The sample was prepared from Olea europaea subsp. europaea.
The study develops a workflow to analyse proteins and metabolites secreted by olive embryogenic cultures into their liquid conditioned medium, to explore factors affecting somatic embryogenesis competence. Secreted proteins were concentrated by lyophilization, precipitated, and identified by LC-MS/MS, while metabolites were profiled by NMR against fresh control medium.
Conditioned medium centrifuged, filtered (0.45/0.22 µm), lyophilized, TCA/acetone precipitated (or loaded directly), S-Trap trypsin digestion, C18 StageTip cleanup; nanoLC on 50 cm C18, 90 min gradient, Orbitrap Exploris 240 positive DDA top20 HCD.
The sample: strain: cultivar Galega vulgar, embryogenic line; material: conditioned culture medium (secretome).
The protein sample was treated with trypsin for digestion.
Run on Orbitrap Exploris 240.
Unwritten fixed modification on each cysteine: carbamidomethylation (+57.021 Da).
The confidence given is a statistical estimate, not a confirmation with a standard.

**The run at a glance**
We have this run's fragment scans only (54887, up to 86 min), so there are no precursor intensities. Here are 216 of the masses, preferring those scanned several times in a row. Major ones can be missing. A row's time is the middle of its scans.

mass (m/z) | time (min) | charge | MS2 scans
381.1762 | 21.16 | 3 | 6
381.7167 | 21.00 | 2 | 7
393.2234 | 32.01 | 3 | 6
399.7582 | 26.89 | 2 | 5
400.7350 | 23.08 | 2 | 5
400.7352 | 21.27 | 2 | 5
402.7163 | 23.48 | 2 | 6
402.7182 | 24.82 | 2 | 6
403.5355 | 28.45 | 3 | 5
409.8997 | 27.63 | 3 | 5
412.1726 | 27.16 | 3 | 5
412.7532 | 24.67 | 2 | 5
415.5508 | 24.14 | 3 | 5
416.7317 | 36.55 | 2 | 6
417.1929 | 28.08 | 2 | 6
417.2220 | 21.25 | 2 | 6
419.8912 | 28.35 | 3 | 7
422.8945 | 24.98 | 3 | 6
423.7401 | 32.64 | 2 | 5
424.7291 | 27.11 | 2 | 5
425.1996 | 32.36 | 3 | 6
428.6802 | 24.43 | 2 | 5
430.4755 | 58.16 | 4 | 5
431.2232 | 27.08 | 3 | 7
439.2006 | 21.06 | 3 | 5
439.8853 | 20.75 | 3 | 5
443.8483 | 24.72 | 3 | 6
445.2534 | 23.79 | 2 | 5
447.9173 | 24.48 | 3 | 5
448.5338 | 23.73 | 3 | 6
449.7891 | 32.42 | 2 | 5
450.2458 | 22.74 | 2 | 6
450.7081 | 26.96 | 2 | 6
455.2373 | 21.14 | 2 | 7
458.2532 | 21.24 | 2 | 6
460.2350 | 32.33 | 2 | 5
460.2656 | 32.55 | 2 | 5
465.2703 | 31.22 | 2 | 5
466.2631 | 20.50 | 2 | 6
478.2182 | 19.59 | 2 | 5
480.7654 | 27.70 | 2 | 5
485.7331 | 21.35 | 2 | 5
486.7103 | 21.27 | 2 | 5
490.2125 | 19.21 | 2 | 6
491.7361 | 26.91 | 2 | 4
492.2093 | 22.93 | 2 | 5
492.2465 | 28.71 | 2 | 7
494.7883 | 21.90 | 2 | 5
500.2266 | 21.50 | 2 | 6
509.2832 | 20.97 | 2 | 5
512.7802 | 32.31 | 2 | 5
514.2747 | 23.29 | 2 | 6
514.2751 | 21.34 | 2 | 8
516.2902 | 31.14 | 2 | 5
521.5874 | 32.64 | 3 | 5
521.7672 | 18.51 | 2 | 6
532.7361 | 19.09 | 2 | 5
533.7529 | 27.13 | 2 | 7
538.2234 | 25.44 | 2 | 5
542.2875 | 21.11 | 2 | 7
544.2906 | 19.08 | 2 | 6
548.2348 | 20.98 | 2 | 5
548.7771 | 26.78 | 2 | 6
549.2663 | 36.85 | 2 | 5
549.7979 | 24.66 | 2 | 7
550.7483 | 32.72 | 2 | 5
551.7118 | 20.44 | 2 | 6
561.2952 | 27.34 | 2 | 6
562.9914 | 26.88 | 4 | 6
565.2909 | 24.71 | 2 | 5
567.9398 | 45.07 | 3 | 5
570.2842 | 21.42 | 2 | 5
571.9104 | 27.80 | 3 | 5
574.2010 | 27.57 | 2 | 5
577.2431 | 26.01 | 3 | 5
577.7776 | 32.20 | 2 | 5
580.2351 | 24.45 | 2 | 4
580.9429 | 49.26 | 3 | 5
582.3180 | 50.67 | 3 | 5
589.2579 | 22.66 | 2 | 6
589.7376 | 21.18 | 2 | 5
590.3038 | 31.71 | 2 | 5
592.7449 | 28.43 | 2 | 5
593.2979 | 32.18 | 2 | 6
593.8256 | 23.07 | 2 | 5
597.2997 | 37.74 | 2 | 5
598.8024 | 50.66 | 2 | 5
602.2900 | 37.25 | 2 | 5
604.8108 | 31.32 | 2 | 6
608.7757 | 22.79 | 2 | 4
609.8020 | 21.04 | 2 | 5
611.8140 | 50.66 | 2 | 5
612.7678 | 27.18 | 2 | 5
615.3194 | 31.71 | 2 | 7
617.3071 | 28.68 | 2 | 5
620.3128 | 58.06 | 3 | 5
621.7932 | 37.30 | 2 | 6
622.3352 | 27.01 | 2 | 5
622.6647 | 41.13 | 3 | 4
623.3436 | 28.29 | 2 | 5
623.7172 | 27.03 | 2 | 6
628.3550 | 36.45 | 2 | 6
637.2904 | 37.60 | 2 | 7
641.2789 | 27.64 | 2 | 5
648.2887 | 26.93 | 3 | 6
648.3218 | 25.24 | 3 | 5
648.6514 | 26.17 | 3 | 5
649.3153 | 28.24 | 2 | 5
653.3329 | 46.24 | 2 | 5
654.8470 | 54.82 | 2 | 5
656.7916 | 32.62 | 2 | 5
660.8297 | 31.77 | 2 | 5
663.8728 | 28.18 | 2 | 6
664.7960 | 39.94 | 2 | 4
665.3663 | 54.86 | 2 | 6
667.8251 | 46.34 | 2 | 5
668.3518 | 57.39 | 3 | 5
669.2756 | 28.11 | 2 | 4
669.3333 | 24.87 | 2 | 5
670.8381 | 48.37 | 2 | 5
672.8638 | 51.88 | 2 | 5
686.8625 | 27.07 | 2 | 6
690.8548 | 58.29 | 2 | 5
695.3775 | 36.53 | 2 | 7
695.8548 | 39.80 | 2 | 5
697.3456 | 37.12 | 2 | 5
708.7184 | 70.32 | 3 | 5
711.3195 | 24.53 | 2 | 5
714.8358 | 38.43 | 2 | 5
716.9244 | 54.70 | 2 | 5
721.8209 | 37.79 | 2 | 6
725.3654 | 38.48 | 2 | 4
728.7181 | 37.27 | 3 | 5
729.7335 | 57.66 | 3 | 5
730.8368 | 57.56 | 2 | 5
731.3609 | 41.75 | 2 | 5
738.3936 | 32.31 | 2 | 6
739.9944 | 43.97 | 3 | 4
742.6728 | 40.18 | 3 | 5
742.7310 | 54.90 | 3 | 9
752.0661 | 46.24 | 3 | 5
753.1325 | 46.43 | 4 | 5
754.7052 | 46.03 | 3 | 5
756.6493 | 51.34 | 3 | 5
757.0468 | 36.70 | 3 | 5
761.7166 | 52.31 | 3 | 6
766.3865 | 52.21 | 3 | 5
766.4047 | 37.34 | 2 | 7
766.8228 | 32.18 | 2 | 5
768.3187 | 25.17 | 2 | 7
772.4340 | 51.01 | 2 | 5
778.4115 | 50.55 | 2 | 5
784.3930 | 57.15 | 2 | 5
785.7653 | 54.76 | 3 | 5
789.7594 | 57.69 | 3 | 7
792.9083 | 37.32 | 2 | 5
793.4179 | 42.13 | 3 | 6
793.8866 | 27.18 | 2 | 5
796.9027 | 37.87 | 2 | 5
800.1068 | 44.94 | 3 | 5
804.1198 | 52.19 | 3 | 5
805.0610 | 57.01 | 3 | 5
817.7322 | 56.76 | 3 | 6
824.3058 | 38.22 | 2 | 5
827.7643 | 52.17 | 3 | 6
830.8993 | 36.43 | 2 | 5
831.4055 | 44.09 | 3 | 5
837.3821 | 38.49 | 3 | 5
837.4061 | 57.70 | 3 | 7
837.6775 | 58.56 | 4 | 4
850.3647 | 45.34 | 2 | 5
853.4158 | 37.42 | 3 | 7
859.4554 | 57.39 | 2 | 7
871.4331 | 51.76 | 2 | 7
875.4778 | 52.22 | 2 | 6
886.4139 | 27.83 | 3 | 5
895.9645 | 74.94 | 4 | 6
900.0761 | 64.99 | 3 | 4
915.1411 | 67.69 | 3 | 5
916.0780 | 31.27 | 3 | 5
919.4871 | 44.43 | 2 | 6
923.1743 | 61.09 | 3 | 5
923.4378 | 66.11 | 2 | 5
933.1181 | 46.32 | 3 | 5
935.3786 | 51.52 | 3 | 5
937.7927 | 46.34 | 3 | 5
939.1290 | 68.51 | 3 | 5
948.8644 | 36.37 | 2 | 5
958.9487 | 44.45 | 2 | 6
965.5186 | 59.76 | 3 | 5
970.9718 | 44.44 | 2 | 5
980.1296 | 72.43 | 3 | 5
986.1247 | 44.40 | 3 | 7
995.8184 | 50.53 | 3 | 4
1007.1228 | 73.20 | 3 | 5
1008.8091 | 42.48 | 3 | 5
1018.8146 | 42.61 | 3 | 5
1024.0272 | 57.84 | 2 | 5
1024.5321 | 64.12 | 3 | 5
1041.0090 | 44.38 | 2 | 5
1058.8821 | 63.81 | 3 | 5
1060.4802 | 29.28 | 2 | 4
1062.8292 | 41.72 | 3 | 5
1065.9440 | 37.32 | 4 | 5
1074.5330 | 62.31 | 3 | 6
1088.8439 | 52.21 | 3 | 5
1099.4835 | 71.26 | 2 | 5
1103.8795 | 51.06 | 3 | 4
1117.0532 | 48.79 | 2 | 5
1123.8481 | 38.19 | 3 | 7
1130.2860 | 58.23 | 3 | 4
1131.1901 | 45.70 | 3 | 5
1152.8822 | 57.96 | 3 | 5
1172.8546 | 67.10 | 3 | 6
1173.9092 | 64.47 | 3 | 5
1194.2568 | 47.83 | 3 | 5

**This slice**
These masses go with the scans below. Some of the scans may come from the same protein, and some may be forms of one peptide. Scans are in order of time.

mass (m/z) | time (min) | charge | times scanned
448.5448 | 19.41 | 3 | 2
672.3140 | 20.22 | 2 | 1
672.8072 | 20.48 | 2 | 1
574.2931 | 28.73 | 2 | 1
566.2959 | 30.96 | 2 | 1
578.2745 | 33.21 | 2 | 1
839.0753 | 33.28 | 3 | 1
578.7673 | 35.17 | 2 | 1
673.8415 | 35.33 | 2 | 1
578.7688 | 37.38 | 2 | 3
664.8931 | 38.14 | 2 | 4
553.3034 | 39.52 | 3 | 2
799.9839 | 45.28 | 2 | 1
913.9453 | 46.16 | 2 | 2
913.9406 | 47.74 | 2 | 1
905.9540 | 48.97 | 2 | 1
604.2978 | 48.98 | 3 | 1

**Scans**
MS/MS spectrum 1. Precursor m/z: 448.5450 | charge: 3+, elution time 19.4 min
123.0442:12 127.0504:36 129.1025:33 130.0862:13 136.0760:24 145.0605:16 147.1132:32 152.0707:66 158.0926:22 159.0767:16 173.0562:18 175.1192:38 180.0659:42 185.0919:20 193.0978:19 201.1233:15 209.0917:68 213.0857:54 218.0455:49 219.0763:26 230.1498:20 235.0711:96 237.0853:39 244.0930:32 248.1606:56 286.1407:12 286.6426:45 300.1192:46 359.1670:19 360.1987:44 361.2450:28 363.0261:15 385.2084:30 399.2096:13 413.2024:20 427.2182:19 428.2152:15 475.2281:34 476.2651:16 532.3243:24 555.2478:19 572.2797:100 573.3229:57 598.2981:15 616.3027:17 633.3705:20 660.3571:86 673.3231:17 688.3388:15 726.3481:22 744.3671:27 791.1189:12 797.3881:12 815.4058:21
Proposed peptide: GDAGDIAATPDNAR [high]
Annotated peaks: 145.0605 is a2, 158.0926 is y1-NH3, 173.0562 is b2, 175.1192 is y1, 244.0930 is b3, 286.1407 is internal-GDI, 286.6426 is y5++, 360.1987 is y3, 475.2281 is y4, 555.2478 is y5-NH3, 572.2797 is y5, 673.3231 is y6, 726.3481 is y7-H2O, 744.3671 is y7, 797.3881 is y8-H2O, 815.4058 is y8

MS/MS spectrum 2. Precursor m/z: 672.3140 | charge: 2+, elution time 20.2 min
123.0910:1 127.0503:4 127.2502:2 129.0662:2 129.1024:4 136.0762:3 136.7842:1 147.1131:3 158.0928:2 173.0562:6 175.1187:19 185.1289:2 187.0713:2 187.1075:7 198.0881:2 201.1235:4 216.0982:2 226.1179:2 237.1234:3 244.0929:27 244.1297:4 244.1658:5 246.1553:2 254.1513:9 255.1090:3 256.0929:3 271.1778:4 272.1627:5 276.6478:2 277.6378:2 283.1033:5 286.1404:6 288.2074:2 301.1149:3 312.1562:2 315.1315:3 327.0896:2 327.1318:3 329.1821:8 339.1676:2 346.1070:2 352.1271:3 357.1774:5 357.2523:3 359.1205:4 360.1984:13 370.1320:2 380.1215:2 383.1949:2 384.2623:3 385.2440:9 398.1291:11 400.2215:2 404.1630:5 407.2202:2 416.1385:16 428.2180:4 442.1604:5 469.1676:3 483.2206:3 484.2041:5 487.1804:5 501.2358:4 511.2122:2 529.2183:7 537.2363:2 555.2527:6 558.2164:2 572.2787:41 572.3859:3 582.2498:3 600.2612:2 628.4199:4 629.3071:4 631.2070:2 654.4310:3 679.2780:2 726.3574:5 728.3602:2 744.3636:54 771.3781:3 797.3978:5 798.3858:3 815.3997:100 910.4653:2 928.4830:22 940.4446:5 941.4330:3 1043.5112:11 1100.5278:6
The same neutral mass as scan 1, in a different charge state. Shared peaks include that scan's b2, b3, y1, y3, y5, y7 and y8.
Proposed peptide: GDAGDIAATPDNAR [high]
Annotated peaks: 129.0662 is internal-AG, 158.0928 is y1-NH3, 173.0562 is b2, 175.1187 is y1, 185.1289 is internal-IA, 187.0713 is internal-DA, 216.0982 is a3, 226.1179 is internal-AAT-H2O, 244.0929 is b3, 244.1297 is internal-AAT, 246.1553 is y2, 283.1033 is b4-H2O, 286.1404 is internal-GDI, 301.1149 is b4, 327.1318 is internal-PDN, 357.1774 is internal-AGDI, 359.1205 is internal-DAGD, 360.1984 is y3, 398.1291 is b5-H2O, 416.1385 is b5, 511.2122 is b6-H2O, 529.2183 is b6, 555.2527 is y5-NH3, 572.2787 is y5, 582.2498 is b7-H2O, 600.2612 is b7, 726.3574 is y7-H2O, 744.3636 is y7, 815.3997 is y8, 910.4653 is y9-H2O, 928.4830 is y9, 1043.5112 is y10, 1100.5278 is y11

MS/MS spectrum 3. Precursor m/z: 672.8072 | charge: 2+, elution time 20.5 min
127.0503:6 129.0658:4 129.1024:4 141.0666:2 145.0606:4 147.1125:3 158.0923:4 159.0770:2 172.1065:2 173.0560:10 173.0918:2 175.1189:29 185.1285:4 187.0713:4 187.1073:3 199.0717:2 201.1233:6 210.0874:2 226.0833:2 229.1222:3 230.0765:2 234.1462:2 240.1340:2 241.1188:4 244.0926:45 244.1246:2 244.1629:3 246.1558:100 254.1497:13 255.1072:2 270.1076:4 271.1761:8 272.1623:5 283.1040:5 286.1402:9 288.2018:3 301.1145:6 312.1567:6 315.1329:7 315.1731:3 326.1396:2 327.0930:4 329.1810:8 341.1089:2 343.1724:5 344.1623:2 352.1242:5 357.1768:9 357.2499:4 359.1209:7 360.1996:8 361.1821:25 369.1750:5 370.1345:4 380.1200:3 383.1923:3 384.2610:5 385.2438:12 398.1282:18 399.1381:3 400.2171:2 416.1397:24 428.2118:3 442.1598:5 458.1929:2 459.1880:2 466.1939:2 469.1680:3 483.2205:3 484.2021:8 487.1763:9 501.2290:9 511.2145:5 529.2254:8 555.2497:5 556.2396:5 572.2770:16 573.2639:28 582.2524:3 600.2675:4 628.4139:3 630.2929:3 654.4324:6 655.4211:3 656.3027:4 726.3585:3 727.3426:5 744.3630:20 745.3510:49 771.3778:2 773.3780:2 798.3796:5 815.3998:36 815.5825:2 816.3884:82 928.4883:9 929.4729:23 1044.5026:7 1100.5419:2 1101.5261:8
Relative to scan 2, this peptide measures about 0.99 Da heavier. The peaks in common include that scan's b2, b3, b4, b5, b6, b7, y1 and y2. Shifted by that mass: scan 2's y3 to 361.1821, y5 to 573.2639, y7 to 745.3510, y8 to 816.3884, y9 to 929.4729.
Proposed peptide: GDAGDIAATPDN(+0.98)AR [high]
Annotated peaks: 129.0658 is internal-AG, 145.0606 is a2, 158.0923 is y1-NH3, 159.0770 is internal-DA-CO, 173.0560 is b2, 173.0918 is internal-AT, 175.1189 is y1, 185.1285 is internal-IA, 187.0713 is internal-DA, 226.0833 is b3-H2O, 244.0926 is b3, 246.1558 is y2, 283.1040 is b4-H2O, 286.1402 is internal-GDI, 301.1145 is b4, 343.1724 is y3-H2O, 344.1623 is y3-NH3, 357.1768 is internal-AGDI, 359.1209 is internal-DAGD, 361.1821 is y3, 398.1282 is b5-H2O, 416.1397 is b5, 458.1929 is y4-H2O, 459.1880 is y4-NH3, 501.2290 is a6, 511.2145 is b6-H2O, 529.2254 is b6, 555.2497 is y5-H2O, 556.2396 is y5-NH3, 573.2639 is y5, 582.2524 is b7-H2O, 600.2675 is b7, 656.3027 is y6-H2O, 727.3426 is y7-H2O, 745.3510 is y7, 798.3796 is y8-H2O, 816.3884 is y8, 929.4729 is y9, 1044.5026 is y10, 1101.5261 is y11

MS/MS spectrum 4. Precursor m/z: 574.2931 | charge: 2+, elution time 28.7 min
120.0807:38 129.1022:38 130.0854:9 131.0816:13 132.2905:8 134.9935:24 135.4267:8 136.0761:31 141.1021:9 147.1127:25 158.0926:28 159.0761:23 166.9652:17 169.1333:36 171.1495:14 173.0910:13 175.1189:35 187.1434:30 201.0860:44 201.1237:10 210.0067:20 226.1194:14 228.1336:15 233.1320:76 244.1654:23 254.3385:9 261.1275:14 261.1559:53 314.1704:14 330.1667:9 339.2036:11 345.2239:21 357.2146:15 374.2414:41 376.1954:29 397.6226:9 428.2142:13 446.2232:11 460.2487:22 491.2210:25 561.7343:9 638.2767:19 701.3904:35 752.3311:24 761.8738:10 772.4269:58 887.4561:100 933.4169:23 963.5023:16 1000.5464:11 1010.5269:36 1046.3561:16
Proposed peptide: M(+15.99)LDAQIDAVR [high]
Annotated peaks: 158.0926 is y1-NH3, 175.1189 is y1, 233.1320 is a2, 261.1275 is b2, 345.2239 is y3, 428.2142 is internal-LDAQ, 460.2487 is y4, 701.3904 is y6, 772.4269 is y7, 887.4561 is y8, 1000.5464 is y9

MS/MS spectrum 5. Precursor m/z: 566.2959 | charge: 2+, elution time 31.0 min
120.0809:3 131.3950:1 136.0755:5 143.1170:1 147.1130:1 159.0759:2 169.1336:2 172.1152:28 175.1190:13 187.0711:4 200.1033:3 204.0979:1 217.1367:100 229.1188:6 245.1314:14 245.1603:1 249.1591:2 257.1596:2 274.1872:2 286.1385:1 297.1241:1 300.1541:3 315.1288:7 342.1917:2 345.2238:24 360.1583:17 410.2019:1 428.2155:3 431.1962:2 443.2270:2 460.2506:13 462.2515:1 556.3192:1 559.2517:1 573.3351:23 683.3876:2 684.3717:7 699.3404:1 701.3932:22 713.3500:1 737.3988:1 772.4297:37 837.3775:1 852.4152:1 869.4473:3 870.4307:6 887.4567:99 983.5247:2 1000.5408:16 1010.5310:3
Relative to scan 4, this peptide measures about 15.99 Da lighter. The peaks in common include that scan's y1, y3, y4, y6, y7, y8 and y9. Shifted by that mass: that scan's b2 to 245.1314.
Proposed peptide: MLDAQIDAVR [high]
Annotated peaks: 159.0759 is internal-DA-CO, 175.1190 is y1, 187.0711 is internal-DA, 200.1033 is internal-AQ, 217.1367 is a2, 229.1188 is internal-LD, 245.1314 is b2, 257.1596 is y2-NH3, 274.1872 is y2, 286.1385 is internal-DAV, 300.1541 is internal-LDA, 315.1288 is internal-DAQ, 342.1917 is y6-H2O++, 345.2238 is y3, 360.1583 is b3, 428.2155 is internal-LDAQ, 431.1962 is b4, 443.2270 is y4-NH3, 460.2506 is y4, 559.2517 is b5, 573.3351 is y5, 683.3876 is y6-H2O, 684.3717 is y6-NH3, 701.3932 is y6, 772.4297 is y7, 869.4473 is y8-H2O, 870.4307 is y8-NH3, 887.4567 is y8, 1000.5408 is y9

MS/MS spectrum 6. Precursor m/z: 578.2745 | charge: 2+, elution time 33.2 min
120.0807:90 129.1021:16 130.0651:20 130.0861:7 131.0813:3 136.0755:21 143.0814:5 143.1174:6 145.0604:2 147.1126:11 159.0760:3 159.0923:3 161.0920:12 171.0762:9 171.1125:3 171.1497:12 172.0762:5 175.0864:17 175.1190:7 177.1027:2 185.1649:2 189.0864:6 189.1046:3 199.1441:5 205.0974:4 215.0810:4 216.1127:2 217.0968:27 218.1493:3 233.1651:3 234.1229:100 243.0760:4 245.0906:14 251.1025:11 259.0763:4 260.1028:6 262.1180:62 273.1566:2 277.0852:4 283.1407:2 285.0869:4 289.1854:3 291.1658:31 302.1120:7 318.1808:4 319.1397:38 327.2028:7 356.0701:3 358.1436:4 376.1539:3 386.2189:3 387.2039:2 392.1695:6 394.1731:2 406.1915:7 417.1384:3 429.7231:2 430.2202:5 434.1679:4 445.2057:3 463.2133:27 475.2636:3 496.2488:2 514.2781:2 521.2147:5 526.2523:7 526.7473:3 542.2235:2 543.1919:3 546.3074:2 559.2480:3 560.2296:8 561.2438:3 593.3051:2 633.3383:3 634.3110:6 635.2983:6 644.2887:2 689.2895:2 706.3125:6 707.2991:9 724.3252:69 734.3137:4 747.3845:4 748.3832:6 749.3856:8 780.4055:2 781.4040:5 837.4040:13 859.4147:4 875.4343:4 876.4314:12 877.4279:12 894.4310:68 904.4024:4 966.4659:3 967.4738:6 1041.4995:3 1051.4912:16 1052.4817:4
Proposed peptide: NFGIFNGDGSK [high]
Annotated peaks: 120.0807 is immonium F, 129.1021 is y1-H2O, 130.0861 is y1-NH3, 143.1174 is internal-GI-CO, 145.0604 is internal-GS, 147.1126 is y1, 171.1125 is internal-GI, 177.1027 is internal-FG-CO, 205.0974 is internal-FG, 234.1229 is a2, 245.0906 is b2-NH3, 262.1180 is b2, 273.1566 is y3-H2O, 291.1658 is y3, 302.1120 is b3-NH3, 318.1808 is internal-FGI, 319.1397 is b3, 406.1915 is y4, 434.1679 is internal-FNGD, 445.2057 is y5-H2O, 463.2133 is y5, 559.2480 is y6-H2O, 560.2296 is y6-NH3, 706.3125 is y7-H2O, 707.2991 is y7-NH3, 724.3252 is y7, 837.4040 is y8, 894.4310 is y9, 1041.4995 is y10

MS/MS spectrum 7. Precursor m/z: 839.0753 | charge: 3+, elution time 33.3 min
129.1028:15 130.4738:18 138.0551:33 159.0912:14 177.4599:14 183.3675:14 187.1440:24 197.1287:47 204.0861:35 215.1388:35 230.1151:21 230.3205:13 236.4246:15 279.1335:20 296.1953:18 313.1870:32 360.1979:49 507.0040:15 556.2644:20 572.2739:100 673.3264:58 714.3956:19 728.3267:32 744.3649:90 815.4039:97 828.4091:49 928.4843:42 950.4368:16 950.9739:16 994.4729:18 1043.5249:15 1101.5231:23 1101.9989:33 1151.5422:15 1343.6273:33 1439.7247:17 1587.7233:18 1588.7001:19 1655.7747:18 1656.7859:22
Relative to scan 2, this peptide measures about 1171.59 Da heavier. The peaks in common include scan 2's y3, y5, y7, y8, y9 and y10. Shifted by that mass: scan 2's b5 to 1587.7233 (b16 here).
Proposed peptide: ITVSESGWPSKGDAGDIAATPDNAR [fairly high]
Annotated peaks: 159.0912 is immonium W, 187.1440 is a2, 197.1287 is b2-H2O, 215.1388 is b2, 296.1953 is b3-H2O, 313.1870 is internal-PSK, 360.1979 is y3, 572.2739 is y5, 673.3264 is y6, 728.3267 is b15-NH3++, 744.3649 is y7, 815.4039 is y8, 828.4091 is y17++, 928.4843 is y9, 1043.5249 is y10, 1101.5231 is y22++, 1343.6273 is y14, 1587.7233 is b16, 1655.7747 is y17, 1656.7859 is y17 M+1

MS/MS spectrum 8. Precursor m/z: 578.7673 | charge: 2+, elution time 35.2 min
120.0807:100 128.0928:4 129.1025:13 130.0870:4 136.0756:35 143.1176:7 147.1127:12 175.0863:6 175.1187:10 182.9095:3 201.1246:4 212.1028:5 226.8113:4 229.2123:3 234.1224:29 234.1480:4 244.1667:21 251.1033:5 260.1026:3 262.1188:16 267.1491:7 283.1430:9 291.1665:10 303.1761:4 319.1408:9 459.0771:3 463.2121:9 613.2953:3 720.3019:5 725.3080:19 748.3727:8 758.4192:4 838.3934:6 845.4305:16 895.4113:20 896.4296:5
Compared with scan 6, the neutral mass is about 0.99 Da heavier. Recurring here: that scan's b2, b3, y1, y3 and y5. Moved by the same mass: scan 6's y7 to 725.3080, y8 to 838.3934, y9 to 895.4113.
Proposed peptide: NFGIFN(+0.98)GDGSK [high]
Annotated peaks: 120.0807 is immonium F, 129.1025 is y1-H2O, 130.0870 is y1-NH3, 147.1127 is y1, 234.1224 is a2, 234.1480 is y2, 262.1188 is b2, 291.1665 is y3, 319.1408 is b3, 463.2121 is y5, 725.3080 is y7, 838.3934 is y8, 895.4113 is y9

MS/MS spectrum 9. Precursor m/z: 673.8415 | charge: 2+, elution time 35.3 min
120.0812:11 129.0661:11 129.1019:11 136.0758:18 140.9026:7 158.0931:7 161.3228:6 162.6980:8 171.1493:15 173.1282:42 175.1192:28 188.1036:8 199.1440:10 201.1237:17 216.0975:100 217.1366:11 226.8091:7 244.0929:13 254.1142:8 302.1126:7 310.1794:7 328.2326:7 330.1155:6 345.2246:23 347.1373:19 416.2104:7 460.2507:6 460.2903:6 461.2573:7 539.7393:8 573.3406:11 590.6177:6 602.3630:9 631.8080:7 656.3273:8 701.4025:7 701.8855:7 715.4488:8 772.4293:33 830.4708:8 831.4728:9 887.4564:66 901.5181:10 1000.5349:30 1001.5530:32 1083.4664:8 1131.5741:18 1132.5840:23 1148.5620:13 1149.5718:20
Relative to scan 5, the neutral mass is about 215.09 Da heavier. The peaks in common include scan 5's y1, y3, y4, y5, y6, y7, y8 and y9.
Proposed peptide: TNMLDAQIDAVR [high]
Annotated peaks: 158.0931 is y1-NH3, 175.1192 is y1, 188.1036 is a2, 216.0975 is b2, 330.1155 is b3-NH3, 345.2246 is y3, 347.1373 is b3, 460.2507 is y4, 573.3406 is y5, 701.4025 is y6, 772.4293 is y7, 887.4564 is y8, 1000.5349 is y9, 1131.5741 is y10, 1132.5840 is y10 M+1

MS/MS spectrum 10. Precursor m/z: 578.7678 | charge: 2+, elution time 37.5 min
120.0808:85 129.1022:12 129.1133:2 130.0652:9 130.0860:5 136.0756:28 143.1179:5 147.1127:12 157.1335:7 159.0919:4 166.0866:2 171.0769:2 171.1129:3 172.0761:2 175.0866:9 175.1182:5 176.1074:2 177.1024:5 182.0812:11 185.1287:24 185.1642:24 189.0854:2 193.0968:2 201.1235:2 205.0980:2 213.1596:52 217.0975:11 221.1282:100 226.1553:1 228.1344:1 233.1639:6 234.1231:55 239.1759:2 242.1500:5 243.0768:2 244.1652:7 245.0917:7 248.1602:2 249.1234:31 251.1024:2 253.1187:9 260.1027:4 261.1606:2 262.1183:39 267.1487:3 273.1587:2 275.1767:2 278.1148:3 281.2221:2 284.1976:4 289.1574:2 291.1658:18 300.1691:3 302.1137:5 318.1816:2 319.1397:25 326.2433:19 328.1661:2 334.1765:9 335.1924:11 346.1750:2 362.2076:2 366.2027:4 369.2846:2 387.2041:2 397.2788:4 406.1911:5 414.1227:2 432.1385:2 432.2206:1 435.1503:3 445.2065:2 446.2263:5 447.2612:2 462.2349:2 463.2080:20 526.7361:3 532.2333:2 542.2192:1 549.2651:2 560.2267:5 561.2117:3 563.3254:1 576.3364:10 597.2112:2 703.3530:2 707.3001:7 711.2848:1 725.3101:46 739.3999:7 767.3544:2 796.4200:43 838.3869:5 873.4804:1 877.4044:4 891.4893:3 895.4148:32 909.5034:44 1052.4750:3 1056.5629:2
The same precursor as scan 8, but 2 min later. Shared peaks include scan 8's b2, b3, y1, y3, y7, y8 and y9.
Proposed peptide: NFGIFN(+0.98)GDGSK [high]
Annotated peaks: 120.0808 is immonium F, 129.1022 is y1-H2O, 130.0860 is y1-NH3, 147.1127 is y1, 234.1231 is a2, 245.0917 is b2-NH3, 262.1183 is b2, 273.1587 is y3-H2O, 291.1658 is y3, 302.1137 is b3-NH3, 318.1816 is internal-FGI, 319.1397 is b3, 406.1911 is y4, 432.2206 is b4, 435.1503 is internal-FN(+0.98)GD, 445.2065 is y5-H2O, 560.2267 is y6-H2O, 561.2117 is y6-NH3, 707.3001 is y7-H2O, 725.3101 is y7, 838.3869 is y8, 877.4044 is y9-H2O, 895.4148 is y9

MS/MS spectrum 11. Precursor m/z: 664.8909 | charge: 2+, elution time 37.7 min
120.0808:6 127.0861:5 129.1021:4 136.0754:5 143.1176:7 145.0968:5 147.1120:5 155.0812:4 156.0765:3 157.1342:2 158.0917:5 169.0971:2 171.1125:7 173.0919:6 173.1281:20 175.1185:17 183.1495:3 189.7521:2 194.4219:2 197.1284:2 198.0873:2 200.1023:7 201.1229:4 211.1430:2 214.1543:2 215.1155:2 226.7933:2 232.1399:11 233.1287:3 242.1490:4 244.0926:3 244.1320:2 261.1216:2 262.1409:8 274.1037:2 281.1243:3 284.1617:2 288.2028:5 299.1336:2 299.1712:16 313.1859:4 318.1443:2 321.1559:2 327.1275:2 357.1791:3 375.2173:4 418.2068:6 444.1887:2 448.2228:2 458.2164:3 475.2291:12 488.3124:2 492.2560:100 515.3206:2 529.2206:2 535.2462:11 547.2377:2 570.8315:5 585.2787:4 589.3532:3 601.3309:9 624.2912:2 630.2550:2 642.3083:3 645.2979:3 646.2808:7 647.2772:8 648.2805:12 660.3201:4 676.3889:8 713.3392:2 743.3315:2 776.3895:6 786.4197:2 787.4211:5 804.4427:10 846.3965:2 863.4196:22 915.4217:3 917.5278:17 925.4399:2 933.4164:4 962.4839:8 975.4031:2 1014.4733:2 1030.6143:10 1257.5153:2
Proposed peptide: VAQLLQSTLIDK [high]
Annotated peaks: 129.1021 is y1-H2O, 143.1176 is a2, 147.1120 is y1, 171.1125 is b2, 244.1320 is y2-H2O, 262.1409 is y2, 299.1712 is b3, 313.1859 is internal-AQL, 375.2173 is y3, 488.3124 is y4, 570.8315 is y10-H2O++, 589.3532 is y5, 676.3889 is y6, 787.4211 is y7-NH3, 804.4427 is y7, 917.5278 is y8, 1030.6143 is y9

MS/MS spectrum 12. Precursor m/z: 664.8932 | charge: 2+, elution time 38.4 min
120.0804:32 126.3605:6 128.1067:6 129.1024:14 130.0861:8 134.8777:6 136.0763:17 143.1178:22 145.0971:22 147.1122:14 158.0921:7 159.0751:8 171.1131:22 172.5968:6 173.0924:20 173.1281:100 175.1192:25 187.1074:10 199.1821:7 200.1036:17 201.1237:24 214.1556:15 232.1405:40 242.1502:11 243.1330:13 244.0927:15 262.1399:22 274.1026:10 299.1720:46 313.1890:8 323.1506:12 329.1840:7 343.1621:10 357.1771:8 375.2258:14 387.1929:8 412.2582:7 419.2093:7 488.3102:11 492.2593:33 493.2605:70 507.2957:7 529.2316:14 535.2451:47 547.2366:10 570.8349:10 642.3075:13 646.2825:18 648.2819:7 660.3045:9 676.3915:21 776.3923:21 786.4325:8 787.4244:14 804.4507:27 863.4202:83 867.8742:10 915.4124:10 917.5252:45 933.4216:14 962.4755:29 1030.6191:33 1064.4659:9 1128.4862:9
The same precursor as scan 11. The peaks in common include scan 11's y1, y2, y3, y4, y6, y7, y8 and y9.
Proposed peptide: VAQLLQSTLIDK [high]
Annotated peaks: 129.1024 is y1-H2O, 130.0861 is y1-NH3, 143.1178 is a2, 147.1122 is y1, 171.1131 is b2, 262.1399 is y2, 299.1720 is b3, 313.1890 is internal-AQL, 329.1840 is internal-LQS, 375.2258 is y3, 412.2582 is b4, 488.3102 is y4, 507.2957 is y9-NH3++, 570.8349 is y10-H2O++, 676.3915 is y6, 786.4325 is y7-H2O, 787.4244 is y7-NH3, 804.4507 is y7, 917.5252 is y8, 1030.6191 is y9

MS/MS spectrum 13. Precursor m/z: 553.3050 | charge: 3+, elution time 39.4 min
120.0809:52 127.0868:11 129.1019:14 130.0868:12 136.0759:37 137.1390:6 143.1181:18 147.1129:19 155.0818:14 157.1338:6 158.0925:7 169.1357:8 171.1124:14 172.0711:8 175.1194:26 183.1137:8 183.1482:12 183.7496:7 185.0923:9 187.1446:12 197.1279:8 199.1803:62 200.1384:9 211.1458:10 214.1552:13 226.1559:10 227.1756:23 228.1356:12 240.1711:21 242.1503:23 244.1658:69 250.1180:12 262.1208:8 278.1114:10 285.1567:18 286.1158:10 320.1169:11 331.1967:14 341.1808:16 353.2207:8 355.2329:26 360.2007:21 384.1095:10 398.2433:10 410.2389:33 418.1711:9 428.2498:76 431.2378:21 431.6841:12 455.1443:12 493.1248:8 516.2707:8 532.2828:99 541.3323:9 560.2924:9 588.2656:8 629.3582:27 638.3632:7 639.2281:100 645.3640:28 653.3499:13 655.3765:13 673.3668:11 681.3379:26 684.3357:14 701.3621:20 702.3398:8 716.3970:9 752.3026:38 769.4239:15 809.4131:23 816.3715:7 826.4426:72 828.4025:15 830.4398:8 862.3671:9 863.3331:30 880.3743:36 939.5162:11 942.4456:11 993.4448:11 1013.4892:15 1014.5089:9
Proposed peptide: IGINYGTIGNNLPSPK [high]
Annotated peaks: 129.1019 is y1-H2O, 130.0868 is y1-NH3, 136.0759 is immonium Y, 143.1181 is a2, 147.1129 is y1, 171.1124 is b2, 226.1559 is y2-H2O, 244.1658 is y2, 285.1567 is internal-GIN, 286.1158 is internal-GNN, 331.1967 is y3, 398.2433 is b4, 410.2389 is y4-H2O, 428.2498 is y4, 541.3323 is y5, 655.3765 is y6, 701.3621 is b7-H2O, 702.3398 is b7-NH3, 769.4239 is y7, 809.4131 is y8-NH3, 826.4426 is y8, 939.5162 is y9

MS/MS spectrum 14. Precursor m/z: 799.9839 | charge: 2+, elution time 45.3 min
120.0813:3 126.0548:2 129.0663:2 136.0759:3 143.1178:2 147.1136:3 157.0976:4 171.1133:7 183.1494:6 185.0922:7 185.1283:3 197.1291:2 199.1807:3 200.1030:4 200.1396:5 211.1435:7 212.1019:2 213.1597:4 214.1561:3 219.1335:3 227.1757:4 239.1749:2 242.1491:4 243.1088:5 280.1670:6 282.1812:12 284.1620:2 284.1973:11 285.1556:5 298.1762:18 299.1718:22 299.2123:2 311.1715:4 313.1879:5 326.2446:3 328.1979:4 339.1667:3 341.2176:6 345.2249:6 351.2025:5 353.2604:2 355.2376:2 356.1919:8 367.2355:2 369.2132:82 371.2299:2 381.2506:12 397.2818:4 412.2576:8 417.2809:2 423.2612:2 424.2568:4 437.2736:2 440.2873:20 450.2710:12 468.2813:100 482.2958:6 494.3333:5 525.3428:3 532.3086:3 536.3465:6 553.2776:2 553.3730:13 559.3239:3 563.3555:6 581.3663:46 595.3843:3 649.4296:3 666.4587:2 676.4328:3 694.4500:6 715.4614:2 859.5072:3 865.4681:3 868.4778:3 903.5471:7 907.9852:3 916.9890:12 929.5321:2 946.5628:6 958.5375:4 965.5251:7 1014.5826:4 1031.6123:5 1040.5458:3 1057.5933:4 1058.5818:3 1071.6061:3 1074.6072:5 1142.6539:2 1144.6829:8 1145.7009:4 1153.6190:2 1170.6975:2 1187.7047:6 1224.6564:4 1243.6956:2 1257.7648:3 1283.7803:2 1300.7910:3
Proposed peptide: VAQLLQSTLIDK(+43.01)VK [very low]
Annotated peaks: 143.1178 is a2, 147.1136 is y1, 171.1133 is b2, 299.1718 is b3, 412.2576 is b4, 417.2809 is y3, 525.3428 is b5, 532.3086 is y4, 929.5321 is y8-NH3, 946.5628 is y8, 1057.5933 is y9-NH3, 1187.7047 is y10, 1300.7910 is y11

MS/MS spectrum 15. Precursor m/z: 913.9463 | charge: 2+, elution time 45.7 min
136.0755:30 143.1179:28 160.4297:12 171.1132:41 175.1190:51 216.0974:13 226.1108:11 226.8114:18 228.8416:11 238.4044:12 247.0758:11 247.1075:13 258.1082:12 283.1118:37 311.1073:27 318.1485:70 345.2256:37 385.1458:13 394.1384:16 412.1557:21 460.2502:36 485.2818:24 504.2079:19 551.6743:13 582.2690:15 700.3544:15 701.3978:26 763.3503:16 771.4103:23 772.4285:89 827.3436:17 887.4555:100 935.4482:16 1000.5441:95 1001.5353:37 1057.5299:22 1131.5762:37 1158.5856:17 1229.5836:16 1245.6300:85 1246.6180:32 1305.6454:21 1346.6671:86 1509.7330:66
Relative to scan 4, the neutral mass is about 679.31 Da heavier. Recurring here: scan 4's y1, y3, y4, y6, y7, y8 and y9.
Proposed peptide: GIM(+15.99)YTNMLDAQIDAVR [high]
Annotated peaks: 136.0755 is immonium Y, 143.1179 is a2, 171.1132 is b2, 175.1190 is y1, 216.0974 is internal-TN, 283.1118 is internal-M(+15.99)Y-CO, 311.1073 is internal-M(+15.99)Y, 318.1485 is b3, 345.2256 is y3, 412.1557 is internal-M(+15.99)YT, 460.2502 is y4, 582.2690 is b5, 701.3978 is y6, 763.3503 is b7-CH4SO, 772.4285 is y7, 827.3436 is b7, 887.4555 is y8, 1000.5441 is y9, 1131.5762 is y10, 1245.6300 is y11, 1346.6671 is y12, 1509.7330 is y13

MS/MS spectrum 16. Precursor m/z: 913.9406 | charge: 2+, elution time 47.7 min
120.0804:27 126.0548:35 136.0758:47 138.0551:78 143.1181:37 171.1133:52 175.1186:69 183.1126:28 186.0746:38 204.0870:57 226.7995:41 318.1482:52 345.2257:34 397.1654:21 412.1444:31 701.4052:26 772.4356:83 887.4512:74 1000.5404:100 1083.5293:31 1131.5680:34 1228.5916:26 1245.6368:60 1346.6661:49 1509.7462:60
The same precursor as scan 15, but 2 min later. The peaks in common include scan 15's y6, y7, y8, y9, y10, y11, y12 and y13.
Proposed peptide: GIM(+15.99)YTNMLDAQIDAVR [high]
Annotated peaks: 136.0758 is immonium Y, 143.1181 is a2, 171.1133 is b2, 175.1186 is y1, 318.1482 is b3, 345.2257 is y3, 701.4052 is y6, 772.4356 is y7, 887.4512 is y8, 1000.5404 is y9, 1131.5680 is y10, 1228.5916 is y11-NH3, 1245.6368 is y11, 1346.6661 is y12, 1509.7462 is y13

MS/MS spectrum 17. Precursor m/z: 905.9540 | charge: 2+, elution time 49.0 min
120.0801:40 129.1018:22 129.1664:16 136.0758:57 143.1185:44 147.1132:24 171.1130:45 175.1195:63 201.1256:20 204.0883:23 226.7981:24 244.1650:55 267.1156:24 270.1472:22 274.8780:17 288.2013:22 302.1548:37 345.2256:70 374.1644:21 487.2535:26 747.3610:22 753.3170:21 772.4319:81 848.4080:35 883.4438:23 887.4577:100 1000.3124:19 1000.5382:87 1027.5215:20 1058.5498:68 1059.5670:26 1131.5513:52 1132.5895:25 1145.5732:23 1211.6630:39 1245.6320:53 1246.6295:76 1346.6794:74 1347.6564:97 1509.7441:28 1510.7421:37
Against scan 16, the neutral mass is about 15.97 Da lighter. The peaks in common include scan 16's y1, y3, y7, y8, y9, y11, y12 and y13.
Proposed peptide: GIMYTNMLDAQIDAVR [fairly high]
Annotated peaks: 136.0758 is immonium Y, 143.1185 is a2, 171.1130 is b2, 175.1195 is y1, 302.1548 is b3, 345.2256 is y3, 772.4319 is y7, 887.4577 is y8, 1000.5382 is y9, 1245.6320 is y11, 1246.6295 is y11 M+1, 1346.6794 is y12, 1509.7441 is y13, 1510.7421 is y13 M+1

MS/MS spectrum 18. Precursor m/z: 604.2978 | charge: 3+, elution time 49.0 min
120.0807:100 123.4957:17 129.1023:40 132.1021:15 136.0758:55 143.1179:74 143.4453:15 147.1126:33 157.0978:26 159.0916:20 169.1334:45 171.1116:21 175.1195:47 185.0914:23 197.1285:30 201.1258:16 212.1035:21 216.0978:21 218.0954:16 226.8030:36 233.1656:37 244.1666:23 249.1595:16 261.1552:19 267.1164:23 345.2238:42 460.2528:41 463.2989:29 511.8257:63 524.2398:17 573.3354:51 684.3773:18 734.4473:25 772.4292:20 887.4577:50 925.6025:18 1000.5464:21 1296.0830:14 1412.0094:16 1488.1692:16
The same neutral mass as scan 17, in a different charge state and at about the same time. The peaks in common include that scan's b2, y1, y3, y7, y8 and y9.
Proposed peptide: GIMYTNMLDAQIDAVR [high]
Annotated peaks: 136.0758 is immonium Y, 143.1179 is a2, 171.1116 is b2, 175.1195 is y1, 345.2238 is y3, 460.2528 is y4, 573.3354 is y5, 684.3773 is y6-NH3, 772.4292 is y7, 887.4577 is y8, 1000.5464 is y9

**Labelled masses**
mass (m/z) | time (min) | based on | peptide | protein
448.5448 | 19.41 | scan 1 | GDAGDIAATPDNAR | glucan endo-1,3-beta-D-glucosidase (A0A8S0V5F8)
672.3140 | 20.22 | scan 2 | GDAGDIAATPDNAR | glucan endo-1,3-beta-D-glucosidase (A0A8S0V5F8)
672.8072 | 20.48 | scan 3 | GDAGDIAATPDN(+0.98)AR | glucan endo-1,3-beta-D-glucosidase (A0A8S0V5F8)
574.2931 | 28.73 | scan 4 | M(+15.99)LDAQIDAVR | glucan endo-1,3-beta-D-glucosidase (A0A8S0V5F8)
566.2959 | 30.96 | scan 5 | MLDAQIDAVR | glucan endo-1,3-beta-D-glucosidase (A0A8S0V5F8)
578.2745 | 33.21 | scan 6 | NFGIFNGDGSK | glucan endo-1,3-beta-D-glucosidase (A0A8S0V5F8)
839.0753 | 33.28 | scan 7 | ITVSESGWPSKGDAGDIAATPDNAR | glucan endo-1,3-beta-D-glucosidase (A0A8S0V5F8)
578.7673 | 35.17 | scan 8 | NFGIFN(+0.98)GDGSK | glucan endo-1,3-beta-D-glucosidase (A0A8S0V5F8)
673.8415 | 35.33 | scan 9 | TNMLDAQIDAVR | glucan endo-1,3-beta-D-glucosidase (A0A8S0V5F8)
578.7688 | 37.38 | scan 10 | NFGIFN(+0.98)GDGSK | glucan endo-1,3-beta-D-glucosidase (A0A8S0V5F8)
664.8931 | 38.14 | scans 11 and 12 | VAQLLQSTLIDK | glucan endo-1,3-beta-D-glucosidase (A0A8S0V5F8)
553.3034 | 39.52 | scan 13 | IGINYGTIGNNLPSPK | glucan endo-1,3-beta-D-glucosidase (A0A8S0V5F8)
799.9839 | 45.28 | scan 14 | VAQLLQSTLIDK(+43.01)VK (only a guess) | glucan endo-1,3-beta-D-glucosidase (A0A8S0V5F8), if the peptide is right
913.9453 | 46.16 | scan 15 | GIM(+15.99)YTNMLDAQIDAVR | glucan endo-1,3-beta-D-glucosidase (A0A8S0V5F8)
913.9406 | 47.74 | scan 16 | GIM(+15.99)YTNMLDAQIDAVR | glucan endo-1,3-beta-D-glucosidase (A0A8S0V5F8)
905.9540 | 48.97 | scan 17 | GIMYTNMLDAQIDAVR | glucan endo-1,3-beta-D-glucosidase (A0A8S0V5F8)
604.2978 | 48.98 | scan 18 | GIMYTNMLDAQIDAVR | glucan endo-1,3-beta-D-glucosidase (A0A8S0V5F8)

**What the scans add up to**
- Scans 1, 2, 3, 4, 5, 6, 7, 8, 9, 10, 11, 12, 13, 15, 16, 17 and 18: 8 peptides of glucan endo-1,3-beta-D-glucosidase (OLEA9_A056682, A0A8S0V5F8). These scans cover residues 26-41, 43-54, 232-247, 262-286 and 331-341 of its 463 residues. Scan 14 may belong here too.